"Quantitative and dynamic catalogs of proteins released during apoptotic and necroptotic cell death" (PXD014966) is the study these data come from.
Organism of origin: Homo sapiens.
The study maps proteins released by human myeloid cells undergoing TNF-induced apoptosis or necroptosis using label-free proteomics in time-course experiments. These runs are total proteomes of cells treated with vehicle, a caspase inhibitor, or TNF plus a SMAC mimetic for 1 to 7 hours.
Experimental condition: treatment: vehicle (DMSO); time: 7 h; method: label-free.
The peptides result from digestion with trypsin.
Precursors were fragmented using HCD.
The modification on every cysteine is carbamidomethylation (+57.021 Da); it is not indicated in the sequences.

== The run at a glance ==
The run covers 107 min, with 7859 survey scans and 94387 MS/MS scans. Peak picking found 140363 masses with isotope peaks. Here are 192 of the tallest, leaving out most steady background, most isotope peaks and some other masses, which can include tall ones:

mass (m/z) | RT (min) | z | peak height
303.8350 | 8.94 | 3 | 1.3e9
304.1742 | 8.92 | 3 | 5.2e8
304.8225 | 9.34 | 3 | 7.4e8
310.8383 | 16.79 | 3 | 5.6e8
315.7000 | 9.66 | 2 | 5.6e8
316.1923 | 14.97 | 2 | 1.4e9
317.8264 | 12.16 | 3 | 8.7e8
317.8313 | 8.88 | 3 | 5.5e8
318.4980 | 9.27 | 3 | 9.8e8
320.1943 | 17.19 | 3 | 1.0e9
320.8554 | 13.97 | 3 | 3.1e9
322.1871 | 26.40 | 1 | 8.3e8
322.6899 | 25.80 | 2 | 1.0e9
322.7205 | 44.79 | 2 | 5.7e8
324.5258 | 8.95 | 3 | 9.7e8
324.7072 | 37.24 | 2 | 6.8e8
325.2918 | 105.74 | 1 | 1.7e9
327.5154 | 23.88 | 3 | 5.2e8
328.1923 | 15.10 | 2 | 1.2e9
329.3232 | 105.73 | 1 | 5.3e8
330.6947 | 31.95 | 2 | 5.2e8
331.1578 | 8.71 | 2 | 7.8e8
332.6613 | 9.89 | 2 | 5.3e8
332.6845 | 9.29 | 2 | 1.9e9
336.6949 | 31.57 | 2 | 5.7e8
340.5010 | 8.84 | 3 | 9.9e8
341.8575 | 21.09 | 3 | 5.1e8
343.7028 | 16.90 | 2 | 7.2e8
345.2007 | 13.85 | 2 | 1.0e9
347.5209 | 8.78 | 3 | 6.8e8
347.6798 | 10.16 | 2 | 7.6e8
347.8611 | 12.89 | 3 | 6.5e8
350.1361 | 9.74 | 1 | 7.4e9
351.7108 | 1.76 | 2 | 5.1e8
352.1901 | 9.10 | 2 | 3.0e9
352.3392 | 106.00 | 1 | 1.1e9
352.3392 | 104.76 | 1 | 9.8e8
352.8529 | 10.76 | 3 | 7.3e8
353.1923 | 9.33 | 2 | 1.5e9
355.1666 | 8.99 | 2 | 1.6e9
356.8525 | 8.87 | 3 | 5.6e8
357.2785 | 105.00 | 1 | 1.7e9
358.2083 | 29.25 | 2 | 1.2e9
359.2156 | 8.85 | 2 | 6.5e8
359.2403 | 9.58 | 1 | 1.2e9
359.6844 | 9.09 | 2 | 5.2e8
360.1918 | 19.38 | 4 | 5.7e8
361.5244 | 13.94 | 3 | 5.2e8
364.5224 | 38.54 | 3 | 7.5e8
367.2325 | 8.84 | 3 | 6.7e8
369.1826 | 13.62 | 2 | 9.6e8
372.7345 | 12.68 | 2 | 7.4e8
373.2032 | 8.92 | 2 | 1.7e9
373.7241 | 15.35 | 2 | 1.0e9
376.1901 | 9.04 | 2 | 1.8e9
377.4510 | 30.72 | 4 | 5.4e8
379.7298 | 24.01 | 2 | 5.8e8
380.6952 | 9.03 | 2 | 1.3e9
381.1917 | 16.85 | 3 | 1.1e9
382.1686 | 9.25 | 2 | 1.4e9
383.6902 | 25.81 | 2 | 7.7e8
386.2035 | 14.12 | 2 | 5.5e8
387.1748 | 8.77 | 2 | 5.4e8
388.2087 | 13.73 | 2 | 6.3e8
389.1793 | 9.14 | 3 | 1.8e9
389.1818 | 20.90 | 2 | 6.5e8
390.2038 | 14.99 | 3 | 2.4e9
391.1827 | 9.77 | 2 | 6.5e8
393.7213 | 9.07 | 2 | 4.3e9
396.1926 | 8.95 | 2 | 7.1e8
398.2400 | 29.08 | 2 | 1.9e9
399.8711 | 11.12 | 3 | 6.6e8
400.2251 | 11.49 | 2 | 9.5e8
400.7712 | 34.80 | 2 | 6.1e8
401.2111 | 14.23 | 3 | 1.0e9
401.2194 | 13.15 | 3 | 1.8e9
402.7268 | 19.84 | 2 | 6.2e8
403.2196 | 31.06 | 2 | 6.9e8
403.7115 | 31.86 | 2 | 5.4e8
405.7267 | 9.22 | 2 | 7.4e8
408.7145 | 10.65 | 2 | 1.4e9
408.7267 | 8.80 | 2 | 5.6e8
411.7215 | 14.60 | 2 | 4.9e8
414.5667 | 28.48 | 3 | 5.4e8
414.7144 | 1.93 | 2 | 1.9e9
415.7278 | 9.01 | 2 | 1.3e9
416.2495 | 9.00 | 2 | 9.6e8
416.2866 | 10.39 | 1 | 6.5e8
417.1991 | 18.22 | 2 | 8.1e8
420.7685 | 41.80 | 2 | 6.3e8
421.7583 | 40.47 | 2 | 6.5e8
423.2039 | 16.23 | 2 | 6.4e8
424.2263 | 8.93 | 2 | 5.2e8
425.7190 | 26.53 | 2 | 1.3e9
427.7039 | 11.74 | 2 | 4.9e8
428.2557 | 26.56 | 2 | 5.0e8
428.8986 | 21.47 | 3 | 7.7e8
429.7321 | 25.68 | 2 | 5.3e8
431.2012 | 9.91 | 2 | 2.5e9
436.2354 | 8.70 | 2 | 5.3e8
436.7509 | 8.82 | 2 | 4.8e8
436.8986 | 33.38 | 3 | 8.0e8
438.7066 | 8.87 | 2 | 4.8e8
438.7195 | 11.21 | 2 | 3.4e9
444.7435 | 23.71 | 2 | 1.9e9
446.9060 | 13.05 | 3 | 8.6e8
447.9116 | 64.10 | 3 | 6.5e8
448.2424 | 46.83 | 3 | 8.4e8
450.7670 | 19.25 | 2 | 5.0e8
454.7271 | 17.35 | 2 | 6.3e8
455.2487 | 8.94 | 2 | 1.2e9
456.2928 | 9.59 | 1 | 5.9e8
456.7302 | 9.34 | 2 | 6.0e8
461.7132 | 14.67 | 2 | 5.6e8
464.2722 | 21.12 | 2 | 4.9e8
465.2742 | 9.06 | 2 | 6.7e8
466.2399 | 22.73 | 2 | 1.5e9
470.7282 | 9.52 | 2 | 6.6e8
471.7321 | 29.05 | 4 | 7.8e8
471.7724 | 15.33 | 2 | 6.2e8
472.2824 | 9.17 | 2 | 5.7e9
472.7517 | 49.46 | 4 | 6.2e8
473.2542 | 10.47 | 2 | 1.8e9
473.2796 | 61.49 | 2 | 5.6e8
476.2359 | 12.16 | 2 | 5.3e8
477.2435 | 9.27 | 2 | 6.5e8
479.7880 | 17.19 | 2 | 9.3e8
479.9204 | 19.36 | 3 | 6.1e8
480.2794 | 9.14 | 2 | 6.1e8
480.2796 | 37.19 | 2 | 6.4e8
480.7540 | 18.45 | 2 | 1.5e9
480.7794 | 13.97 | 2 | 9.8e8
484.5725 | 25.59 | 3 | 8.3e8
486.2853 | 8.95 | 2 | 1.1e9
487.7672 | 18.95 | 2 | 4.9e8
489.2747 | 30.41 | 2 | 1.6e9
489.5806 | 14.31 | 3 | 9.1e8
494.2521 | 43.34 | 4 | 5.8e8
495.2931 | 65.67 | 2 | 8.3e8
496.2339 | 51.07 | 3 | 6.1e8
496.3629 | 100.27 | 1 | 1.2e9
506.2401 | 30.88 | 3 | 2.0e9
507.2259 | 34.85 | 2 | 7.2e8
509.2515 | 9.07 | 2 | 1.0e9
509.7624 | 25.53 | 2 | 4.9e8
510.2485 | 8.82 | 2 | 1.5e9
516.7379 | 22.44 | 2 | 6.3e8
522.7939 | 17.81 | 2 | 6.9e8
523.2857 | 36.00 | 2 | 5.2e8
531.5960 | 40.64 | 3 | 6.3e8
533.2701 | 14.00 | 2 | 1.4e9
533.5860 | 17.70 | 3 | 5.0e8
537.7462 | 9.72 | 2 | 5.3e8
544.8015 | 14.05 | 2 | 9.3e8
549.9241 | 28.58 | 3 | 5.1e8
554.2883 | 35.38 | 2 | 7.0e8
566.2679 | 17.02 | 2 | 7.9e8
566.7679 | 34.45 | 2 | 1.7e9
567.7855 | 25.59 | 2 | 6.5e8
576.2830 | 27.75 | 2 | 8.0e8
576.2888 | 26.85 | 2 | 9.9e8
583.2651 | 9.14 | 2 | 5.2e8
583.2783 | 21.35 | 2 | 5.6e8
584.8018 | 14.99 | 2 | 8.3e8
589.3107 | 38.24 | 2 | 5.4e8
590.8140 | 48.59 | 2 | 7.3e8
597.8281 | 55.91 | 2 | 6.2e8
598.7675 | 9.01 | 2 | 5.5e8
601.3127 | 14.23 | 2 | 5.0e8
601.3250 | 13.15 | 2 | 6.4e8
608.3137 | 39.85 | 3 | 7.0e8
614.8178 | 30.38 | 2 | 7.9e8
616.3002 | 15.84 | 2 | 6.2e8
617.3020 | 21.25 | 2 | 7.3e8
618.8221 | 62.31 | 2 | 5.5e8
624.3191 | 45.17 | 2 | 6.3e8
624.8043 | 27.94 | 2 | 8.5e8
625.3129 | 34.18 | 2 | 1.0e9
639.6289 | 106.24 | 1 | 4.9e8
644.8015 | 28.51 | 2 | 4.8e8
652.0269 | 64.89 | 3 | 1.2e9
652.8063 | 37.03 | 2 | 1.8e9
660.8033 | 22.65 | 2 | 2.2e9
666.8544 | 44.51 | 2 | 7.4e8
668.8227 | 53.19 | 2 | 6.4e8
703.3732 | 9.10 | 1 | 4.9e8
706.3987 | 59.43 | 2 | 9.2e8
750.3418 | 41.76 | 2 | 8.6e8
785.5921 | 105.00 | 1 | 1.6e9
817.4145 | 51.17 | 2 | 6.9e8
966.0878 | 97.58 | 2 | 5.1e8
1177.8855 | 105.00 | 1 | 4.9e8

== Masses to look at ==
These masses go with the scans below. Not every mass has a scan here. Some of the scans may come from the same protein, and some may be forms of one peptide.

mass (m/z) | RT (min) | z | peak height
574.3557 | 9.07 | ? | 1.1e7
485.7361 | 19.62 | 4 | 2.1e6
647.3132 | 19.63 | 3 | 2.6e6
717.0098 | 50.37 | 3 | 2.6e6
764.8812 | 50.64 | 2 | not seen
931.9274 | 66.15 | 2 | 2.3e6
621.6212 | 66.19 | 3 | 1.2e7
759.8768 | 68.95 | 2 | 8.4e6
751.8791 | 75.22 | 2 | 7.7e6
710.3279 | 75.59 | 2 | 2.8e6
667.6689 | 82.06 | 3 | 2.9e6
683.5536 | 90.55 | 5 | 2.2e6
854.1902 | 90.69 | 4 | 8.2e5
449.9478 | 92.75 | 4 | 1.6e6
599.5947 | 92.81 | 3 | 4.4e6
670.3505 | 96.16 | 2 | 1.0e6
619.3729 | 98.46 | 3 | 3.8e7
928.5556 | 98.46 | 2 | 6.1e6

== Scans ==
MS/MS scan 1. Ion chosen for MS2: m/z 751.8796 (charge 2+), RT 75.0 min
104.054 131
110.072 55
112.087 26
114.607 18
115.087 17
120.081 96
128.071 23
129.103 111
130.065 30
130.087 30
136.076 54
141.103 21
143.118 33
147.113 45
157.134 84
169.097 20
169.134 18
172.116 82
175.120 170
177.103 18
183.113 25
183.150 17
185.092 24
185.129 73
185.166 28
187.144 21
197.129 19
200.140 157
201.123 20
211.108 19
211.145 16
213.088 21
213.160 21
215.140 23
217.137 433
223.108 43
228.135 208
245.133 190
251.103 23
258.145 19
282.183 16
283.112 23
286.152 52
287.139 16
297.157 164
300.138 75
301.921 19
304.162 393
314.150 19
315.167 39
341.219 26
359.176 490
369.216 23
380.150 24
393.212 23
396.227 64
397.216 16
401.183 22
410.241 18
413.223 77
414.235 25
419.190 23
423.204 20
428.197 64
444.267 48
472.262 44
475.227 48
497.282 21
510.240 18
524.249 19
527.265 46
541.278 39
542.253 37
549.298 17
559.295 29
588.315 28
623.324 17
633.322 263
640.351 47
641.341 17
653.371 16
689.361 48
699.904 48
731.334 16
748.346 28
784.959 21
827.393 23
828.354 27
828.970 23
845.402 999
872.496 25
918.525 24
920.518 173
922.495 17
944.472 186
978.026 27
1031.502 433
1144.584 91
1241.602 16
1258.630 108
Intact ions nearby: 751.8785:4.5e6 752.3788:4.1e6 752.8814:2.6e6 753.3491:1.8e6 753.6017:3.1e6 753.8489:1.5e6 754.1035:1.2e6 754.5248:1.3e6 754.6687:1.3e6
Annotated peaks: 175.120 -> y1 +R, 304.162 -> y2 +E, 419.190 -> y3 +D, 633.322 -> y5 +TI, 748.346 -> y6 +D, 845.402 -> y7 +P, 423.204 -> y7++, 944.472 -> y8 +V, 1031.502 -> y9 +S, 1144.584 -> y10 +L, 1258.630 -> y11 +N, 245.133 -> b2 +MI, 359.176 -> b3 +N, 472.262 -> b4 +L, 559.295 -> b5 +S, 286.152 -> y2-H2O, 287.139 -> y2-NH3, 401.183 -> y3-H2O, 827.393 -> y7-H2O, 1241.602 -> y11-NH3, 541.278 -> b5-H2O, 640.351 -> b6-H2O, 641.341 -> b6-NH3, 217.137 -> a2, 444.267 -> a4, 169.134 -> internal VP-CO, 183.113 -> internal LS-H2O, 185.092 -> internal PD-CO, 187.144 -> internal TI-CO, 197.129 -> internal VP, 200.140 -> internal IN-CO, 201.123 -> internal LS, 213.088 -> internal PD, 215.140 -> internal TI, 228.135 -> internal IN, 297.157 -> internal NLS-H2O, 315.167 -> internal NLS, 341.219 -> internal INL, 414.235 -> internal NLSV, 104.054 -> imm M, 112.087 -> imm R-NH3
Candidate: MINLSVPDTIDER, secure, 99%

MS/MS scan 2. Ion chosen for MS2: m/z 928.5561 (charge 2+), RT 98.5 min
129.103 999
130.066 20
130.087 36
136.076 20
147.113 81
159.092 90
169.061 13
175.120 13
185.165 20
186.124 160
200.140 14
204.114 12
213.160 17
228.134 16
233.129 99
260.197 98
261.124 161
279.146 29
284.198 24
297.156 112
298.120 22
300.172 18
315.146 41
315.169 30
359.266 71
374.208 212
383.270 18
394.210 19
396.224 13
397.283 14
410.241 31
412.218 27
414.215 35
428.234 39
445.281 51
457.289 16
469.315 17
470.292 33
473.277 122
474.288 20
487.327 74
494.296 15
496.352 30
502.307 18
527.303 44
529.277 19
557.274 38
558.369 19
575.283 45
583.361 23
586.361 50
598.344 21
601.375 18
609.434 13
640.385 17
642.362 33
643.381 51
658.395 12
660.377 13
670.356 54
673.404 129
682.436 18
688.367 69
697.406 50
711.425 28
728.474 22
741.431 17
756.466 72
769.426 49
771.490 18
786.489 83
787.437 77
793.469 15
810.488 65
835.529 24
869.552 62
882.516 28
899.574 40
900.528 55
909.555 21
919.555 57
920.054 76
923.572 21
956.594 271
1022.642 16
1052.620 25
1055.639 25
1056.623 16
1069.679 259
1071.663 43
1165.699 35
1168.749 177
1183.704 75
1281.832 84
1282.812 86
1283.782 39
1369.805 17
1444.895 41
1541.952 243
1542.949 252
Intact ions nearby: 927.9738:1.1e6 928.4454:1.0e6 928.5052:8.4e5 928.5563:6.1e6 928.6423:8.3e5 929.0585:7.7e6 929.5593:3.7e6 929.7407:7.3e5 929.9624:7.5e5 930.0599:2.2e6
Annotated peaks: 147.113 -> y1 +K, 260.197 -> y2 +I, 359.266 -> y3 +V, 487.327 -> y4 +Q, 673.404 -> y5 +W, 786.489 -> y6 +L, 899.574 -> y7 +L, 956.594 -> y8 +G, 1069.679 -> y9 +L, 1168.749 -> y10 +V, 1281.832 -> y11 +L, 1444.895 -> y12 +Y, 1541.952 -> y13 +P, 835.529 -> y14++ +K, 315.169 -> b3 +EGK, 412.218 -> b4 +P, 575.283 -> b5 +Y, 688.367 -> b6 +L, 787.437 -> b7 +V, 900.528 -> b8 +L, 1183.704 -> b11 +GLL, 129.103 -> y1-H2O, 130.087 -> y1-NH3, 469.315 -> y4-H2O, 169.061 -> b2-H2O, 297.156 -> b3-H2O, 394.210 -> b4-H2O, 557.274 -> b5-H2O, 670.356 -> b6-H2O, 769.426 -> b7-H2O, 882.516 -> b8-H2O, 1052.620 -> b10-H2O, 527.303 -> b10-NH3++, 1165.699 -> b11-H2O, 660.377 -> a6, 919.555 -> prec-H2O++, 185.165 -> internal LV-CO, 186.124 -> internal GK, 200.140 -> internal QV-CO, 213.160 -> internal LV, 228.134 -> internal QV, 233.129 -> internal PY-CO, 261.124 -> internal PY, 284.198 -> internal LGL, 300.172 -> internal LW, 315.146 -> internal WQ, 374.208 -> internal PYL, 397.283 -> internal LGLL, 414.215 -> internal WQV, 428.234 -> internal LWQ, 473.277 -> internal PYLV, 502.307 -> internal KPYL, 586.361 -> internal PYLVL, 643.381 -> internal PYLVLG, 136.076 -> imm Y, 159.092 -> imm W, 920.054 -> prec-H2O++ M+1, 1542.949 -> y13 M+1
Candidate: EGKPYLVLGLLWQVIK, secure, 99%

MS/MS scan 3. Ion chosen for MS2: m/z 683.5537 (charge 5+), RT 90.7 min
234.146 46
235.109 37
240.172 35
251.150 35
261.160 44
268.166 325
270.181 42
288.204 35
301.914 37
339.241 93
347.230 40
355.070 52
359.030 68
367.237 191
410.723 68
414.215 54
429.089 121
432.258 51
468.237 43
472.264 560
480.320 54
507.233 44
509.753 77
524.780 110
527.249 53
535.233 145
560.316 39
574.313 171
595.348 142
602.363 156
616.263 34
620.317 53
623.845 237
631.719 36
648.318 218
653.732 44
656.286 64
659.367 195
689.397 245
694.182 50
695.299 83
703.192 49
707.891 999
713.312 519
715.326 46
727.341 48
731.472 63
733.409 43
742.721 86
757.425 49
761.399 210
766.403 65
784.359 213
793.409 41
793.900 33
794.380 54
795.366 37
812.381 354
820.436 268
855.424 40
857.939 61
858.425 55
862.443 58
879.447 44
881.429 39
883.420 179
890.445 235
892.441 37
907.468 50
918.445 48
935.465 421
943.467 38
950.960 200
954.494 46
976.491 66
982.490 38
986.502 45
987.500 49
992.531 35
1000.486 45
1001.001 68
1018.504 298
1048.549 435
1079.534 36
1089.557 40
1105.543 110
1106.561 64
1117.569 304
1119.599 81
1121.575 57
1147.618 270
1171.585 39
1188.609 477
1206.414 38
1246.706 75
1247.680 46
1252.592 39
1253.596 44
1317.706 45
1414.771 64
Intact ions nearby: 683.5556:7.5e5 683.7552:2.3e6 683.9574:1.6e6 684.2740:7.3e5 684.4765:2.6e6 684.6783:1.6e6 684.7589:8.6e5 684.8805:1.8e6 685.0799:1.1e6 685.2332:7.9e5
Annotated peaks: 432.258 -> y3 +REK, 602.363 -> y5 +GL, 689.397 -> y6 +S, 820.436 -> y7 +M, 410.723 -> y7++, 935.465 -> y8 +D, 468.237 -> y8++, 1048.549 -> y9 +I, 524.780 -> y9++, 1147.618 -> y10 +V, 574.313 -> y10++, 623.845 -> y11++ +V, 1317.706 -> y12 +A, 659.367 -> y12++, 1414.771 -> y13 +P, 707.891 -> y13++, 472.264 -> y13+++, 757.425 -> y14++ +V, 1001.001 -> y19++, 742.721 -> y21+++ +PK, 766.403 -> y22+++ +A, 235.109 -> b2 +AY, 535.233 -> b4 +YH, 648.318 -> b5 +L, 761.399 -> b6 +L, 890.445 -> b7 +E, 1018.504 -> b8 +Q, 509.753 -> b8++, 1117.569 -> b9 +V, 1188.609 -> b10 +A, 793.409 -> b14++, 857.939 -> b15++ +E, 950.960 -> b17++ +EG, 1000.486 -> b18++ +V, 918.445 -> y8-NH3, 1171.585 -> b10-NH3, 507.233 -> a4, 620.317 -> a5, 733.409 -> a6, 862.443 -> a7, 251.150 -> internal HL, 268.166 -> internal VAP, 270.181 -> internal AVV, 367.237 -> internal VPAV, 414.215 -> internal YHL, 480.320 -> internal PAVVI, 527.249 -> internal PKGDE, 595.348 -> internal PAVVID, 656.286 -> internal PKGDEE
Candidate: AYYHLLEQVAPKGDEEGVPAVVIDMSGLREK, secure, 99%

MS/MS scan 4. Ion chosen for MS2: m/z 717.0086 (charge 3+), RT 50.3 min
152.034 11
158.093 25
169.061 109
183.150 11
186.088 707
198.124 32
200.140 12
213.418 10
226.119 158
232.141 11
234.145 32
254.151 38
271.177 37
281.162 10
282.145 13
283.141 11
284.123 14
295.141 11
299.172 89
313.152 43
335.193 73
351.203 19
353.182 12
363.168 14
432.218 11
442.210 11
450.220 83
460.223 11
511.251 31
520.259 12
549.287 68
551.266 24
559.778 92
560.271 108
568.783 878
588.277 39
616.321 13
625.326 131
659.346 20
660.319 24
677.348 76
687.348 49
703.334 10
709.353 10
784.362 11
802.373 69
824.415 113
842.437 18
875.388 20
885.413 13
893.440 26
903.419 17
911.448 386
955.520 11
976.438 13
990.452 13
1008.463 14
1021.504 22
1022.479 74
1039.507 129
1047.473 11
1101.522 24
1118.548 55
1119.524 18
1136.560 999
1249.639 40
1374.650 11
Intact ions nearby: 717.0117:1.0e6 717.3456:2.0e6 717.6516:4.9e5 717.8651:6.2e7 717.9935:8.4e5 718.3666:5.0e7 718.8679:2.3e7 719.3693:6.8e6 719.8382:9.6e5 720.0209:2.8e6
Annotated peaks: 232.141 -> y2 +GR, 703.334 -> y6, 875.388 -> y8 +GD, 976.438 -> y9 +T, 1047.473 -> y10 +A, 842.437 -> b7, 955.520 -> b8 +L, 158.093 -> y1-NH3
Candidate: VREITENLM[+15.9949]ATGDLDQDGR, probable, 90%

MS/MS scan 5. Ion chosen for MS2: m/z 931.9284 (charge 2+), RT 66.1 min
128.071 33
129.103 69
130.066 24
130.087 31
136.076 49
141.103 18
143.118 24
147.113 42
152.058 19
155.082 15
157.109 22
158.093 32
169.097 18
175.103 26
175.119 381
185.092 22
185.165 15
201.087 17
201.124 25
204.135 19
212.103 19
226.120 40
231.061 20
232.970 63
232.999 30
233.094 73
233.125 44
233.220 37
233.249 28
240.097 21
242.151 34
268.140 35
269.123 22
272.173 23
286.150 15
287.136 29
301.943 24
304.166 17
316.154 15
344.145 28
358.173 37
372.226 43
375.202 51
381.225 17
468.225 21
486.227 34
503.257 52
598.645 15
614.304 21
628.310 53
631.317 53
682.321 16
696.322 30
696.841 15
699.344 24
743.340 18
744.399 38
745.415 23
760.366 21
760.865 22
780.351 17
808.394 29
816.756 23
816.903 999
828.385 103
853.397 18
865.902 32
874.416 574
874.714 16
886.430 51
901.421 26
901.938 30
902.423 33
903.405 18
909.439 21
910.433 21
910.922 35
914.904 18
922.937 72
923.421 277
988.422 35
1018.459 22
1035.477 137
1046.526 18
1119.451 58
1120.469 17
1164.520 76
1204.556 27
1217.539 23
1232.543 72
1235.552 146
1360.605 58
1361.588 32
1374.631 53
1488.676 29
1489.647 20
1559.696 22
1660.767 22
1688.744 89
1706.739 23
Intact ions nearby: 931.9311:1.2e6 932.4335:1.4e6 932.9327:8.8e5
Annotated peaks: 175.119 -> y1 +R, 304.166 -> y2 +E, 375.202 -> y3 +A, 503.257 -> y4 +Q, 631.317 -> y5 +Q, 744.399 -> y6 +L, 1035.477 -> y8 +CM, 1164.520 -> y9 +E, 1235.552 -> y10 +A, 696.322 -> y11++ +R, 760.366 -> y12++ +Q, 816.903 -> y13++ +I, 874.416 -> y14++ +D, 231.061 -> b2 +DD, 344.145 -> b3 +I, 628.310 -> b5 +QR, 699.344 -> b6 +A, 828.385 -> b7 +E, 988.422 -> b8 +C, 1119.451 -> b9 +M, 1232.543 -> b10 +L, 1360.605 -> b11 +Q, 1488.676 -> b12 +Q, 1559.696 -> b13 +A, 780.351 -> b13++, 1688.744 -> b14 +E, 157.109 -> y1-H2O, 158.093 -> y1-NH3, 286.150 -> y2-H2O, 287.136 -> y2-NH3, 358.173 -> y3-NH3, 486.227 -> y4-NH3, 1018.459 -> y8-NH3, 1217.539 -> y10-H2O, 1374.631 -> y11-NH3, 808.394 -> y13-NH3++, 865.902 -> y14-NH3++, 682.321 -> b6-NH3, 316.154 -> a3, 1204.556 -> a10, 922.937 -> prec-H2O++, 923.421 -> prec-NH3++, 201.087 -> internal AE, 242.151 -> internal IQ, 760.865 -> y12++ M+1
Candidate: DDIQRAECMLQQAER, secure, 99%

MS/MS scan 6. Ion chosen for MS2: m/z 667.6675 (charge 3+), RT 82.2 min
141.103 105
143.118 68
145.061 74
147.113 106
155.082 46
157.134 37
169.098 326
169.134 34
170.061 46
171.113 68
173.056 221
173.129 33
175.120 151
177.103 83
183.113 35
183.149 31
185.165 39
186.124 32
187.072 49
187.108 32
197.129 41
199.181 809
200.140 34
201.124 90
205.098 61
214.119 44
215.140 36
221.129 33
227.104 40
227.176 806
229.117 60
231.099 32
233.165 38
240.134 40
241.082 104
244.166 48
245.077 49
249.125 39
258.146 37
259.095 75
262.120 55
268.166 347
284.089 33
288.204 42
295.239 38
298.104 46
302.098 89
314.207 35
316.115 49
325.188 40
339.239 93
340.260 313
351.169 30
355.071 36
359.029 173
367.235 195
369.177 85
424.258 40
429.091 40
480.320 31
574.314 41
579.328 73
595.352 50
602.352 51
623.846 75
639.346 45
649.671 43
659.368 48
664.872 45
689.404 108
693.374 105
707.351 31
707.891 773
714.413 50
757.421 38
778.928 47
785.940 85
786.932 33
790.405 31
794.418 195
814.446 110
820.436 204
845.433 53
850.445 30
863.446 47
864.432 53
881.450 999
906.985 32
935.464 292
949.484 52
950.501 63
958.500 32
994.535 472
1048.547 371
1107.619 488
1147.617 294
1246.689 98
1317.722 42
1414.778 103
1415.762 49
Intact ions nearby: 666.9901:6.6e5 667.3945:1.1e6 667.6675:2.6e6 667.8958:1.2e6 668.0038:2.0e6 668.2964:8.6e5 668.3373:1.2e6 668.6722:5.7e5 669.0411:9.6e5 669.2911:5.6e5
Relative to scan 3, the neutral mass is about 1412.75 Da lighter. Shared peaks include scan 3's y10, y10++, y11++, y12, y12++, y13, y13++ and y14++.
Annotated peaks: 147.113 -> y1 +K, 820.436 -> y7, 935.464 -> y8 +D, 1048.547 -> y9 +I, 1147.617 -> y10 +V, 574.314 -> y10++, 1246.689 -> y11 +V, 623.846 -> y11++, 1317.722 -> y12 +A, 659.368 -> y12++, 1414.778 -> y13 +P, 707.891 -> y13++, 757.421 -> y14++ +V, 785.940 -> y15++ +G, 173.056 -> b2 +GD, 302.098 -> b3 +E, 258.146 -> y2-H2O, 284.089 -> b3-H2O, 145.061 -> a2, 268.166 -> internal VPA, 298.104 -> internal EEG-H2O, 316.115 -> internal EEG, 325.188 -> internal GVPA, 367.235 -> internal VPAV, 480.320 -> internal PAVVI
Candidate: GDEEGVPAVVIDMSGLREK, secure, 99%

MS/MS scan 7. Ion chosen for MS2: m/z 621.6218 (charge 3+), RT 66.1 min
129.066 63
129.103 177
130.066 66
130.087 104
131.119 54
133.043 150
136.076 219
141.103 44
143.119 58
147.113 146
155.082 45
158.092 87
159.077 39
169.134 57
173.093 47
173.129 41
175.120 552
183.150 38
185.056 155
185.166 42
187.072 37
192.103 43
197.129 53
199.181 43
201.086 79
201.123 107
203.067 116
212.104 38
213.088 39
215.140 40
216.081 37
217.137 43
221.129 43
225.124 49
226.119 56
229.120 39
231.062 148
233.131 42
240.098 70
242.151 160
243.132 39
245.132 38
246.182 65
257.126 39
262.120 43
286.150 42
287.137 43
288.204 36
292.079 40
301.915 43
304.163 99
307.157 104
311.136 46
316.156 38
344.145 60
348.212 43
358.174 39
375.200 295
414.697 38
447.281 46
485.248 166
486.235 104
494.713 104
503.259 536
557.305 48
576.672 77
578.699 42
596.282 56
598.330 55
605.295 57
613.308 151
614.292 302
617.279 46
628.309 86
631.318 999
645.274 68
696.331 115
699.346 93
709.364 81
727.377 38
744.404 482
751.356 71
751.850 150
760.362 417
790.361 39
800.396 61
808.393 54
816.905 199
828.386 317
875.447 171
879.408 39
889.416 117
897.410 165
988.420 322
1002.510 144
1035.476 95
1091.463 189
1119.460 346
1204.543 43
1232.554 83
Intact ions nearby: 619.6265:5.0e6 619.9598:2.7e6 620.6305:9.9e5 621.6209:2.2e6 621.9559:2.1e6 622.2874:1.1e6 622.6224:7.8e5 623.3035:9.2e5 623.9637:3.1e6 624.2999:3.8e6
Same neutral mass as scan 5, in a different charge state and at about the same time. The peaks in common include that scan's y3, y4, y5, y6, y8, y11++, y12++ and y13++.
Annotated peaks: 175.120 -> y1 +R, 304.163 -> y2 +E, 375.200 -> y3 +A, 503.259 -> y4 +Q, 631.318 -> y5 +Q, 744.404 -> y6 +L, 875.447 -> y7 +M, 1035.476 -> y8 +C, 696.331 -> y11++ +RAE, 760.362 -> y12++ +Q, 816.905 -> y13++ +I, 231.062 -> b2 +DD, 344.145 -> b3 +I, 628.309 -> b5 +QR, 699.346 -> b6 +A, 828.386 -> b7 +E, 414.697 -> b7++, 988.420 -> b8 +C, 494.713 -> b8++, 1119.460 -> b9 +M, 1232.554 -> b10 +L, 158.092 -> y1-NH3, 286.150 -> y2-H2O, 287.137 -> y2-NH3, 358.174 -> y3-NH3, 485.248 -> y4-H2O, 486.235 -> y4-NH3, 243.132 -> y4-H2O++, 613.308 -> y5-H2O, 614.292 -> y5-NH3, 307.157 -> y5-H2O++, 727.377 -> y6-NH3, 751.356 -> y12-H2O++, 751.850 -> y12-NH3++, 808.393 -> y13-NH3++, 203.067 -> a2, 800.396 -> a7, 1091.463 -> a9, 1204.543 -> a10, 173.093 -> internal AE-CO, 201.086 -> internal AE, 201.123 -> internal DI-CO, 217.137 -> internal ML-CO, 229.120 -> internal DI, 242.151 -> internal IQ, 245.132 -> internal ML, 257.126 -> internal QQ, 292.079 -> internal CM, 133.043 -> imm C(cam)
Candidate: DDIQRAECMLQQAER, secure, 99%

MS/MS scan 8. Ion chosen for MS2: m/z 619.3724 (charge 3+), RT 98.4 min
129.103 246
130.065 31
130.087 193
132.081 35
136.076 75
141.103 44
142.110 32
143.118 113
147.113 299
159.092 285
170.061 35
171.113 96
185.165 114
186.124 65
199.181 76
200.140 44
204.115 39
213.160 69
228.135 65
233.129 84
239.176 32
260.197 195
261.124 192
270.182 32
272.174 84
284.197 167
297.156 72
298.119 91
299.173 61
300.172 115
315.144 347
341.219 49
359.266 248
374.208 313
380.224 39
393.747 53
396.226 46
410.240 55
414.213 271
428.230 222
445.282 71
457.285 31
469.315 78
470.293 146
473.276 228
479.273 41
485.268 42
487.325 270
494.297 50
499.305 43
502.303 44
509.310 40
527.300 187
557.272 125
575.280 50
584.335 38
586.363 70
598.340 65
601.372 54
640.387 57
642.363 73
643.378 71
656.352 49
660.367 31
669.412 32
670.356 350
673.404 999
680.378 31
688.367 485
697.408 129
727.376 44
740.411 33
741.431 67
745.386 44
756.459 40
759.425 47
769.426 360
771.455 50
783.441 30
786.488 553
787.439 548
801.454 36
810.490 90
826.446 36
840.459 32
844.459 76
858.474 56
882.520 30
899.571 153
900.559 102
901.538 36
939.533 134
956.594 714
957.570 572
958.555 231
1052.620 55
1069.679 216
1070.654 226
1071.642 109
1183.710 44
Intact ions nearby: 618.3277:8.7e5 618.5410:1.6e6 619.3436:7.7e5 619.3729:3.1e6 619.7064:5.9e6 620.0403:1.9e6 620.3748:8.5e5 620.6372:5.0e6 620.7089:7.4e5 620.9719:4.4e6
Same neutral mass as scan 2, in a different charge state and at about the same time. Recurring here: that scan's y2, y3, y4, y5, y6, y7, y8 and y9.
Annotated peaks: 147.113 -> y1 +K, 260.197 -> y2 +I, 359.266 -> y3 +V, 487.325 -> y4 +Q, 673.404 -> y5 +W, 786.488 -> y6 +L, 393.747 -> y6++, 899.571 -> y7 +L, 956.594 -> y8 +G, 1069.679 -> y9 +L, 575.280 -> b5, 688.367 -> b6 +L, 787.439 -> b7 +V, 479.273 -> b9++ +LG, 1183.710 -> b11 +LL, 129.103 -> y1-H2O, 130.087 -> y1-NH3, 469.315 -> y4-H2O, 470.293 -> y4-NH3, 297.156 -> b3-H2O, 557.272 -> b5-H2O, 670.356 -> b6-H2O, 769.426 -> b7-H2O, 939.533 -> b9-H2O, 1052.620 -> b10-H2O, 527.300 -> b10-NH3++, 143.118 -> internal LG-CO, 171.113 -> internal LG, 185.165 -> internal LV-CO, 186.124 -> internal GK, 200.140 -> internal QV-CO, 213.160 -> internal LV, 228.135 -> internal QV, 233.129 -> internal PY-CO, 261.124 -> internal PY, 270.182 -> internal VLG, 272.174 -> internal LW-CO, 284.197 -> internal LGL, 300.172 -> internal LW, 315.144 -> internal WQ, 341.219 -> internal QVI, 374.208 -> internal PYL, 414.213 -> internal WQV, 428.230 -> internal LWQ, 473.276 -> internal PYLV, 502.303 -> internal KPYL, 586.363 -> internal PYLVL, 643.378 -> internal PYLVLG, 136.076 -> imm Y, 159.092 -> imm W
Candidate: EGKPYLVLGLLWQVIK, secure, 99%

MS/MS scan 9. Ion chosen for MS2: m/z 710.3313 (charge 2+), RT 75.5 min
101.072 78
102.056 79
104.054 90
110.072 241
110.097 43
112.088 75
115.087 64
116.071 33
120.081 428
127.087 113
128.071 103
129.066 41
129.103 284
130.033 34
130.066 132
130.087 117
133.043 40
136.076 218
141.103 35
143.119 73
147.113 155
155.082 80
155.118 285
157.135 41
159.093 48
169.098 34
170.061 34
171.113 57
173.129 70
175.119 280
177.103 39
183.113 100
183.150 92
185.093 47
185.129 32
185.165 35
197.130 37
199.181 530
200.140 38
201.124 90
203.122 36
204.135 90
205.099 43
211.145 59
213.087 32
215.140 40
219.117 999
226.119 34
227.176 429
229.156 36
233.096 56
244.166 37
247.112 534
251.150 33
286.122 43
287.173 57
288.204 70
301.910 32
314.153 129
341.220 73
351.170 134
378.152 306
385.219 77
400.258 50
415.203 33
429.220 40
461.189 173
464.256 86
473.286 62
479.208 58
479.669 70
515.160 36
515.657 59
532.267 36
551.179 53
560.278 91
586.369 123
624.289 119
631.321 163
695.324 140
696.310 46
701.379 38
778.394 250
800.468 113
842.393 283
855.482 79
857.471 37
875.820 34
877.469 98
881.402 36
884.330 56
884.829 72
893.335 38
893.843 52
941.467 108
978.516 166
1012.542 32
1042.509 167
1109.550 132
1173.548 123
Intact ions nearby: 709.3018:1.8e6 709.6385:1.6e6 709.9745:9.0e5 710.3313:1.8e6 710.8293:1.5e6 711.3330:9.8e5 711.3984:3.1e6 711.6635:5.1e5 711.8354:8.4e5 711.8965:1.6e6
Annotated peaks: 147.113 -> y1 +K, 204.135 -> y2 +G, 351.170 -> y3 +M[+15.9949], 464.256 -> y4 +L, 624.289 -> y5 +C, 695.324 -> y6 +A, 842.393 -> y7 +F, 941.467 -> y8 +V, 1042.509 -> y9 +T, 1173.548 -> y10 +M, 247.112 -> b2 +M[+15.9949]V, 378.152 -> b3 +M, 129.103 -> y1-H2O, 130.087 -> y1-NH3, 287.173 -> y3-CH4SO, 400.258 -> y4-CH4SO, 631.321 -> y6-CH4SO, 778.394 -> y7-CH4SO, 877.469 -> y8-CH4SO, 978.516 -> y9-CH4SO, 1109.550 -> y10-CH4SO, 183.113 -> b2-CH4SO, 314.153 -> b3-CH4SO, 415.203 -> b4-CH4SO, 461.189 -> b4-H2O, 219.117 -> a2, 104.054 -> imm M, 120.081 -> imm F, 133.043 -> imm C(cam)
Candidate: M[+15.9949]VMTVFACLM[+15.9949]GK, secure, 99%

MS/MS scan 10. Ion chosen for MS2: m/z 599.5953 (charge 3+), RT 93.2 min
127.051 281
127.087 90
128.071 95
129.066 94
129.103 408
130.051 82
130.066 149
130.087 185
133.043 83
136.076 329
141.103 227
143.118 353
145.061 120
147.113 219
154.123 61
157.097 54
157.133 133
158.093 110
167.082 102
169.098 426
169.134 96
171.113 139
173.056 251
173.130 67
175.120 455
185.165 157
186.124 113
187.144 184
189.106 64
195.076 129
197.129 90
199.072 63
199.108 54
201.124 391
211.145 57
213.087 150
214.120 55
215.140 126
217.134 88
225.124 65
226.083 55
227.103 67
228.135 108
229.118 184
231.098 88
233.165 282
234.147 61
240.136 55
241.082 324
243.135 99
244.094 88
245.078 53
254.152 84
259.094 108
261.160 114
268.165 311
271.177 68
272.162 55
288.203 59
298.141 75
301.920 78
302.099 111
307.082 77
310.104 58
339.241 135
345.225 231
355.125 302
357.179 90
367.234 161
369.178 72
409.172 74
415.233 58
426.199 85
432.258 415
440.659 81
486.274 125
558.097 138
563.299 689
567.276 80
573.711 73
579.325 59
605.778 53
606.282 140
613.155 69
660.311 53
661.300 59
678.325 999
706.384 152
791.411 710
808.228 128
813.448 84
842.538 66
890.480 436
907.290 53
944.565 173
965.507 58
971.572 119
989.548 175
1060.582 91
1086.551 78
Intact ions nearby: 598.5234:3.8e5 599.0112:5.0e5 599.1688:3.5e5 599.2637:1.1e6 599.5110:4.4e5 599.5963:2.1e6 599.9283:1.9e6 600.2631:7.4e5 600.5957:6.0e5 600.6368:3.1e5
Annotated peaks: 175.120 -> y1 +R, 288.203 -> y2 +L, 345.225 -> y3 +G, 432.258 -> y4 +S, 563.299 -> y5 +M, 678.325 -> y6 +D, 791.411 -> y7 +I, 890.480 -> y8 +V, 989.548 -> y9 +V, 1060.582 -> y10 +A, 579.325 -> y11++ +P, 173.056 -> b2 +GD, 302.099 -> b3 +E, 808.228 -> b8, 158.093 -> y1-NH3, 271.177 -> y2-NH3, 415.233 -> y4-NH3, 660.311 -> y6-H2O, 661.300 -> y6-NH3, 486.274 -> y9-H2O++, 145.061 -> a2, 254.152 -> internal GVP, 268.165 -> internal VPA, 367.234 -> internal VPAV
Candidate: GDEEGVPAVVIDMSGLR + an iron(III) ion in place of three protons (+52.911 Da) (site open), probable, 90%

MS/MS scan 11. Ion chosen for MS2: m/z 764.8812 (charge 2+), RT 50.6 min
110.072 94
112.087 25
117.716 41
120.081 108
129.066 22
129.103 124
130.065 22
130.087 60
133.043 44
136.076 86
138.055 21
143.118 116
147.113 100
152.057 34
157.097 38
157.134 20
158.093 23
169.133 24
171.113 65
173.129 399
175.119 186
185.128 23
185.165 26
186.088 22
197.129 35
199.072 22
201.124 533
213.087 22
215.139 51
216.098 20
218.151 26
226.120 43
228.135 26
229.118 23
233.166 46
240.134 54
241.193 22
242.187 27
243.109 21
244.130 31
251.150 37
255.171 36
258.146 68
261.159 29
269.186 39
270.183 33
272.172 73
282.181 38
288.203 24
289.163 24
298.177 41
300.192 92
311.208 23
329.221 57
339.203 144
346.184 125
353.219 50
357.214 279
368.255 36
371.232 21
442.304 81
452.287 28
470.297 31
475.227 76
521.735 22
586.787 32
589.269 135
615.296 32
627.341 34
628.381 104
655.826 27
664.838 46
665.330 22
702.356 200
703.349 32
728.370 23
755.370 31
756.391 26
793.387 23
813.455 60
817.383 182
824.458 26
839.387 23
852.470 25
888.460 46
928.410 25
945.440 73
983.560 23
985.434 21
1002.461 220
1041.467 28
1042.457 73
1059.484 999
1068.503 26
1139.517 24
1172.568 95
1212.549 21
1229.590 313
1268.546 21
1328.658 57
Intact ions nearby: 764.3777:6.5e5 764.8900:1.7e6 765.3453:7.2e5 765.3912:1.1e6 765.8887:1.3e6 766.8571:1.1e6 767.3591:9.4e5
Annotated peaks: 175.119 -> y1 +R, 289.163 -> y2 +N, 346.184 -> y3 +G, 475.227 -> y4 +E, 589.269 -> y5 +N, 702.356 -> y6 +L, 817.383 -> y7 +D, 945.440 -> y8 +Q, 1002.461 -> y9 +G, 1059.484 -> y10 +G, 1172.568 -> y11 +I, 586.787 -> y11++, 1229.590 -> y12 +G, 615.296 -> y12++, 1328.658 -> y13 +V, 664.838 -> y13++, 201.124 -> b2 +SL, 300.192 -> b3 +V, 357.214 -> b4 +G, 470.297 -> b5 +I, 158.093 -> y1-NH3, 928.410 -> y8-NH3, 985.434 -> y9-NH3, 1041.467 -> y10-H2O, 1042.457 -> y10-NH3, 521.735 -> y10-NH3++, 655.826 -> y13-H2O++, 282.181 -> b3-H2O, 339.203 -> b4-H2O, 452.287 -> b5-H2O, 173.129 -> a2, 329.221 -> a4, 442.304 -> a5, 129.103 -> internal VG-CO, 143.118 -> internal GI-CO, 157.097 -> internal VG, 171.113 -> internal GI, 186.088 -> internal GQ, 228.135 -> internal LN, 229.118 -> internal DL, 243.109 -> internal GGQ, 270.183 -> internal LVG, 112.087 -> imm R-NH3
Candidate: SLVGIGGQDLNEGNR, probable, 90%

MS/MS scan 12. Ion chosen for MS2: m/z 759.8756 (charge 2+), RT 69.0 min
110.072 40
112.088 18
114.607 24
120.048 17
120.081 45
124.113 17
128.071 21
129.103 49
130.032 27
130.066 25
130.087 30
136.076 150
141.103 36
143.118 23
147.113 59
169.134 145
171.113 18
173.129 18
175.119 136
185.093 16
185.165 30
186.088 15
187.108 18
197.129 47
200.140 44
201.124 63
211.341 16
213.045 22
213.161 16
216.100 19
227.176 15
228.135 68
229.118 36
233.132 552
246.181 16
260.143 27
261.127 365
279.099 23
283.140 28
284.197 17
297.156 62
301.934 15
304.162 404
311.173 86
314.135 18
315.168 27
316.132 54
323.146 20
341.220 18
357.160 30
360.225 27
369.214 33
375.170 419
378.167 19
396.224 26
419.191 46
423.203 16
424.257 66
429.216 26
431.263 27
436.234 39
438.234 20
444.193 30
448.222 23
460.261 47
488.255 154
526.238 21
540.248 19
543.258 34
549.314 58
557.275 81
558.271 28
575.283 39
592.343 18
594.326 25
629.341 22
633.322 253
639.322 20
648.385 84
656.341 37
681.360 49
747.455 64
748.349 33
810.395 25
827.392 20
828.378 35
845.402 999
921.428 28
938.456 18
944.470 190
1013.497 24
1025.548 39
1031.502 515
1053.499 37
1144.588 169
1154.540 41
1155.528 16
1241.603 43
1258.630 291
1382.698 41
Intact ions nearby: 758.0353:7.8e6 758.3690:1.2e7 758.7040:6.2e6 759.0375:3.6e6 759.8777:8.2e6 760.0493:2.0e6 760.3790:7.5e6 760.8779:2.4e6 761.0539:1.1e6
Compared with scan 1, the neutral mass is about 15.99 Da heavier. Recurring here: that scan's y5, y6, y7, y7++, y8, y9, y10 and y11. Shifted by that mass: that scan's b2 to 261.127, b3 to 375.170, b4 to 488.255, b5 to 575.283.
Annotated peaks: 175.119 -> y1 +R, 304.162 -> y2 +E, 419.191 -> y3 +D, 633.322 -> y5 +TI, 748.349 -> y6 +D, 845.402 -> y7 +P, 423.203 -> y7++, 944.470 -> y8 +V, 1031.502 -> y9 +S, 1144.588 -> y10 +L, 1258.630 -> y11 +N, 261.127 -> b2 +M[+15.9949]I, 375.170 -> b3 +N, 488.255 -> b4 +L, 575.283 -> b5 +S, 827.392 -> y7-H2O, 828.378 -> y7-NH3, 1013.497 -> y9-H2O, 1241.603 -> y11-NH3, 197.129 -> b2-CH4SO, 311.173 -> b3-CH4SO, 357.160 -> b3-H2O, 424.257 -> b4-CH4SO, 557.275 -> b5-H2O, 656.341 -> b6-H2O, 120.048 -> a1, 233.132 -> a2, 460.261 -> a4, 173.129 -> internal LS-CO, 187.108 -> internal SV, 200.140 -> internal IN-CO, 201.124 -> internal LS, 228.135 -> internal IN, 229.118 -> internal ID, 297.156 -> internal NLS-H2O, 314.135 -> internal PDT, 315.168 -> internal NLS, 341.220 -> internal INL, 112.088 -> imm R-NH3
Candidate: M[+15.9949]INLSVPDTIDER, secure, 99%
Likely interfering peptide: GAHGIIVVYDVTDQESYANVK [z=3] - 147.113 -> y1, 246.181 -> y2, 323.146 -> b4, 360.225 -> y3, 431.263 -> y4, 436.234 -> b5, 549.314 -> b6, 594.326 -> y5, 648.385 -> b7, 681.360 -> y6, 747.455 -> b8, 938.456 -> y8, 1025.548 -> b10, 1154.540 -> y10

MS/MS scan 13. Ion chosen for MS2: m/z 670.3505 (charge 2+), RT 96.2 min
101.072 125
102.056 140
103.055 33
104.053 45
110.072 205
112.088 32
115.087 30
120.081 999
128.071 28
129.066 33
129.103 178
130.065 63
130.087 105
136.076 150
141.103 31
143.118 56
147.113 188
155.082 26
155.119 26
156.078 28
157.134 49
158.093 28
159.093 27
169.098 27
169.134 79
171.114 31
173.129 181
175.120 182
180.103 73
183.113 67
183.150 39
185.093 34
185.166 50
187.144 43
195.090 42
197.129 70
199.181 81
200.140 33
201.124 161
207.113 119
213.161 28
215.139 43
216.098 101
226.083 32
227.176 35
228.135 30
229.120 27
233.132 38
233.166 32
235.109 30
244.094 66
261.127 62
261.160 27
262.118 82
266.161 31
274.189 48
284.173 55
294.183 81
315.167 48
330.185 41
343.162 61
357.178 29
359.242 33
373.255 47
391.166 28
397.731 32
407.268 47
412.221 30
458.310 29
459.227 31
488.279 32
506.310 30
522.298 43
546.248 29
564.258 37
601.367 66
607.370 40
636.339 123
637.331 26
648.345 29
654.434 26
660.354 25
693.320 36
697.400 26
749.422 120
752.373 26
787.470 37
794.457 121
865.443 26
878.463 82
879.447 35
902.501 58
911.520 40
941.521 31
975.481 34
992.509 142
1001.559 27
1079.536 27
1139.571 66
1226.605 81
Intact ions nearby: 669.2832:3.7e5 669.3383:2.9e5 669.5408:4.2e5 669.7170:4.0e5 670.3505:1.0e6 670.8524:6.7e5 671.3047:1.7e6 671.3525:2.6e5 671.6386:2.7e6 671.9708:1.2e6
Annotated peaks: 147.113 -> y1 +K, 294.183 -> y2 +F, 407.268 -> y3 +L, 522.298 -> y4 +D, 636.339 -> y5 +N, 749.422 -> y6 +L, 878.463 -> y7 +E, 992.509 -> y8 +N, 1139.571 -> y9 +F, 1226.605 -> y10 +S, 201.124 -> b2 +IS, 129.103 -> y1-H2O, 130.087 -> y1-NH3, 975.481 -> y8-NH3, 183.113 -> b2-H2O, 330.185 -> b3-H2O, 173.129 -> a2, 343.162 -> internal LND, 357.178 -> internal NEL, 391.166 -> internal FNE, 102.056 -> imm E, 120.081 -> imm F
Candidate: ISFNELNDLFK, secure, 99%

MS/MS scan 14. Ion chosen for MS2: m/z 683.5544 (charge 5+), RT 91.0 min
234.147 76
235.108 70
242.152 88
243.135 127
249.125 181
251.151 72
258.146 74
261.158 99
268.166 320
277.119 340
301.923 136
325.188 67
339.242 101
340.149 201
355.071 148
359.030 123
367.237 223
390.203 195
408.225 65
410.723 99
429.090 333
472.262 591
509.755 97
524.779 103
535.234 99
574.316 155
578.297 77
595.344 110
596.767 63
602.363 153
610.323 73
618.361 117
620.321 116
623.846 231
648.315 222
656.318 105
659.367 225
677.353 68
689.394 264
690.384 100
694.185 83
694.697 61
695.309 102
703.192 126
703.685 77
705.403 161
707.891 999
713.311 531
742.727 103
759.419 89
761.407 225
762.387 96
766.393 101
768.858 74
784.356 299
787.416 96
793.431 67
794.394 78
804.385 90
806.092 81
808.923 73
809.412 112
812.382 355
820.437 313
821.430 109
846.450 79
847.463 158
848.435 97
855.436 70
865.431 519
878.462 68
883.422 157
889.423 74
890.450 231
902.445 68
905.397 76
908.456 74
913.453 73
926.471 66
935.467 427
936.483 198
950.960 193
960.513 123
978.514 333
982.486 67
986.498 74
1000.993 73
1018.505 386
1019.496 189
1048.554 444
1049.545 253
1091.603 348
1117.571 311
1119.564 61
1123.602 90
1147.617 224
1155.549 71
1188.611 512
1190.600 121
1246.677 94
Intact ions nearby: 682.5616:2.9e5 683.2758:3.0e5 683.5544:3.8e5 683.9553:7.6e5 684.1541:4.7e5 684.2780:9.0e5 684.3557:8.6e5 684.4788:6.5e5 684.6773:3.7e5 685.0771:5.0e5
Same precursor as scan 3 and at about the same time. The peaks in common include scan 3's y10++, y11++, y12++, y13++, y13+++, y19++, y21+++ and y22+++.
Annotated peaks: 602.363 -> y5, 689.394 -> y6 +S, 820.437 -> y7 +M, 410.723 -> y7++, 935.467 -> y8 +D, 1048.554 -> y9 +I, 524.779 -> y9++, 1147.617 -> y10 +V, 574.316 -> y10++, 1246.677 -> y11 +V, 623.846 -> y11++, 659.367 -> y12++ +A, 707.891 -> y13++ +P, 472.262 -> y13+++, 610.323 -> y17+++, 1000.993 -> y19++ +GD, 742.727 -> y21+++ +PK, 766.393 -> y22+++ +A, 960.513 -> y27+++, 235.108 -> b2 +AY, 535.234 -> b4 +YH, 648.315 -> b5 +L, 761.407 -> b6 +L, 890.450 -> b7 +E, 1018.505 -> b8 +Q, 509.755 -> b8++, 1117.571 -> b9 +V, 1188.611 -> b10 +A, 950.960 -> b17++, 258.146 -> y2-H2O, 913.453 -> b16-H2O++, 620.321 -> a5, 243.135 -> internal LE, 251.151 -> internal HL, 268.166 -> internal VAP, 325.188 -> internal GVPA, 367.237 -> internal VPAV, 595.344 -> internal PAVVID
Candidate: AYYHLLEQVAPKGDEEGVPAVVIDMSGLREK, secure, 99%

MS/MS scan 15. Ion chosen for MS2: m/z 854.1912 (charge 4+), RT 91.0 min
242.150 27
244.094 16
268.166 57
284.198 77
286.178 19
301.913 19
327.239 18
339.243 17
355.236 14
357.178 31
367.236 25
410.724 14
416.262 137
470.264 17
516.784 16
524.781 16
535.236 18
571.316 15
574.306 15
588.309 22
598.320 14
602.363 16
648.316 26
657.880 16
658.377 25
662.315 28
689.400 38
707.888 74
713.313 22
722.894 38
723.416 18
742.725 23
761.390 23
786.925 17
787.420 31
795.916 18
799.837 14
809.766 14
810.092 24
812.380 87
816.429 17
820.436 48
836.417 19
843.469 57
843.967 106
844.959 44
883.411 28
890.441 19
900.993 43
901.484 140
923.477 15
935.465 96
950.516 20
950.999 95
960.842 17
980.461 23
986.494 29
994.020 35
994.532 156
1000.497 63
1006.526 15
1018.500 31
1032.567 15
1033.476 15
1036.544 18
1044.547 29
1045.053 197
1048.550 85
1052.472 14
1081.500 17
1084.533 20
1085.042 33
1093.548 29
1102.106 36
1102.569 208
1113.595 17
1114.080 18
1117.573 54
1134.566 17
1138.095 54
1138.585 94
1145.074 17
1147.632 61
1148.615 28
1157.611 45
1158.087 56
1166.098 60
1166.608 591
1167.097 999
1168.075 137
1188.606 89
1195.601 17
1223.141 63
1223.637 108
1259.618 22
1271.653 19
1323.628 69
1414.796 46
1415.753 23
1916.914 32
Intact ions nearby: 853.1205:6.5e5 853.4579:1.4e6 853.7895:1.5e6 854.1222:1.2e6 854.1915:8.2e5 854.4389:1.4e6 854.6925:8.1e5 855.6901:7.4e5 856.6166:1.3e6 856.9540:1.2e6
The same neutral mass as scan 14, in a different charge state and at about the same time. Recurring here: scan 14's y7++, y8, y9, y9++, y10, y10++, y13++ and y21+++.
Annotated peaks: 602.363 -> y5, 689.400 -> y6 +S, 820.436 -> y7 +M, 410.724 -> y7++, 935.465 -> y8 +D, 1048.550 -> y9 +I, 524.781 -> y9++, 1147.632 -> y10 +V, 574.306 -> y10++, 1414.796 -> y13 +PAV, 707.888 -> y13++, 1113.595 -> y21++, 742.725 -> y21+++, 535.236 -> b4, 648.316 -> b5 +L, 761.390 -> b6 +L, 890.441 -> b7 +E, 1018.500 -> b8 +Q, 1117.573 -> b9 +V, 1188.606 -> b10 +A, 1000.497 -> b18++, 1084.533 -> b20++ +PA, 1138.585 -> prec+++, 1085.042 -> b20++ M+1
Candidate: AYYHLLEQVAPKGDEEGVPAVVIDMSGLREK, secure, 99%
Likely interfering peptide: ILGADTSVDLEETGRVLSIGDGIAR [z=3] - 284.198 -> b3, 355.236 -> b4, 416.262 -> y4, 470.264 -> b5, 588.309 -> y6

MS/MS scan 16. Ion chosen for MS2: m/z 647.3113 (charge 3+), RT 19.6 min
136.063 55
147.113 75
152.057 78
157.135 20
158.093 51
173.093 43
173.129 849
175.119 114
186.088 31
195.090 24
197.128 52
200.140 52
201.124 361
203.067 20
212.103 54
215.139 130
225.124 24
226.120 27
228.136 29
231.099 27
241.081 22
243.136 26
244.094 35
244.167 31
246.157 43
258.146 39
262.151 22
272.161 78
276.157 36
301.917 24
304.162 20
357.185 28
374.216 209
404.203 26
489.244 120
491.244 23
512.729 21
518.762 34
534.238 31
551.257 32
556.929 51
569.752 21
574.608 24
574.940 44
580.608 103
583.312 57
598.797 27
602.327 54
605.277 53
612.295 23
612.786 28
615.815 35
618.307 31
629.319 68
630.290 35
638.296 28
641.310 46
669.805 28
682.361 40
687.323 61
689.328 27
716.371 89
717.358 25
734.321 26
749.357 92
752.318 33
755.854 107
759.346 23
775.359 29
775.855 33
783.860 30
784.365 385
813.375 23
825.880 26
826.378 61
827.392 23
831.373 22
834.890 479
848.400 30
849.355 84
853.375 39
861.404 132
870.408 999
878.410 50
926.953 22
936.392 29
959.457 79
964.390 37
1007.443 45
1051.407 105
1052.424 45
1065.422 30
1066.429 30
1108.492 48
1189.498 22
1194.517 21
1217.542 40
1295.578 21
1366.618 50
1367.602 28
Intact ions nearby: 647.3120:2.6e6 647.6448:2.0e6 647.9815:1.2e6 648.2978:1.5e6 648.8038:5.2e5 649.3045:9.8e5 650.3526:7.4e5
Annotated peaks: 175.119 -> y1 +R, 246.157 -> y2 +A, 374.216 -> y3 +Q, 489.244 -> y4 +D, 602.327 -> y5 +L, 716.371 -> y6 +N, 959.457 -> y9 +GGE, 1217.542 -> y11 +EE, 687.323 -> y12++ +R, 755.854 -> y13++ +H, 784.365 -> y14++ +G, 834.890 -> y15++ +T, 556.929 -> y15+++, 870.408 -> y16++ +A, 580.608 -> y16+++, 926.953 -> y17++ +L, 618.307 -> y17+++, 201.124 -> b2 +SL, 272.161 -> b3 +A, 491.244 -> b9++, 612.786 -> b12++ +GGE, 669.805 -> b13++ +N, 783.860 -> b15++ +LD, 158.093 -> y1-NH3, 357.185 -> y3-NH3, 775.855 -> y14-NH3++, 825.880 -> y15-H2O++, 826.378 -> y15-NH3++, 861.404 -> y16-H2O++, 173.129 -> a2, 244.167 -> a3, 641.310 -> prec-H2O+++, 173.093 -> internal AT, 195.090 -> internal GH, 200.140 -> internal NL-CO, 228.136 -> internal NL, 244.094 -> internal EN
Candidate: SLATGHREEGGENLDQAR, secure, 99%

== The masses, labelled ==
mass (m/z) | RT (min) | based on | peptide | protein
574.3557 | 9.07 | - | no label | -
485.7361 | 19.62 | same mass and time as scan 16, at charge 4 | SLATGHREEGGENLDQAR | ANXA6
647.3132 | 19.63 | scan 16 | SLATGHREEGGENLDQAR | ANXA6
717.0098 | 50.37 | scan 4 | VREITENLM[+15.9949]ATGDLDQDGR | LCP1
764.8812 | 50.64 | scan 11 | SLVGIGGQDLNEGNR | LCP1
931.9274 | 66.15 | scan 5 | DDIQRAECMLQQAER | LCP1
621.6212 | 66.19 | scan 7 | DDIQRAECMLQQAER | LCP1
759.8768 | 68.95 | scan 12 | M[+15.9949]INLSVPDTIDER | LCP1 (or a close relative)
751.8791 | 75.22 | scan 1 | MINLSVPDTIDER | LCP1 (or a close relative)
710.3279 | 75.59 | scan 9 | M[+15.9949]VMTVFACLM[+15.9949]GK | LCP1 (or a close relative)
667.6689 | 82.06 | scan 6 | GDEEGVPAVVIDMSGLREK | LCP1
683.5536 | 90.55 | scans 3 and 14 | AYYHLLEQVAPKGDEEGVPAVVIDMSGLREK | LCP1
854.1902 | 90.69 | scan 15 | AYYHLLEQVAPKGDEEGVPAVVIDMSGLREK | LCP1
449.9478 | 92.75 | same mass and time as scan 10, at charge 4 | GDEEGVPAVVIDMSGLR and an iron(III) ion in place of three protons (+52.911 Da), position not fixed by the fragments | LCP1
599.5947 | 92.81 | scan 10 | GDEEGVPAVVIDMSGLR with an iron(III) ion in place of three protons (+52.911 Da) (unlocalised) | LCP1
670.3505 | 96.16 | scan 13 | ISFNELNDLFK | LCP1
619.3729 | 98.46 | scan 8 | EGKPYLVLGLLWQVIK | LCP1
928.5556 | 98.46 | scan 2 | EGKPYLVLGLLWQVIK | LCP1

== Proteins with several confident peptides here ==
- Scans 1, 2, 3, 4, 5, 6, 7, 8, 9, 10, 11, 12, 13, 14 and 15: 10 peptides of Plastin-2 (LCP1, P13796). These scans cover residues 29-39, 50-68, 166-178, 218-233, 298-343, 474-488 and 611-622 of its 627 residues. 2 of the peptides could also come from a close relative.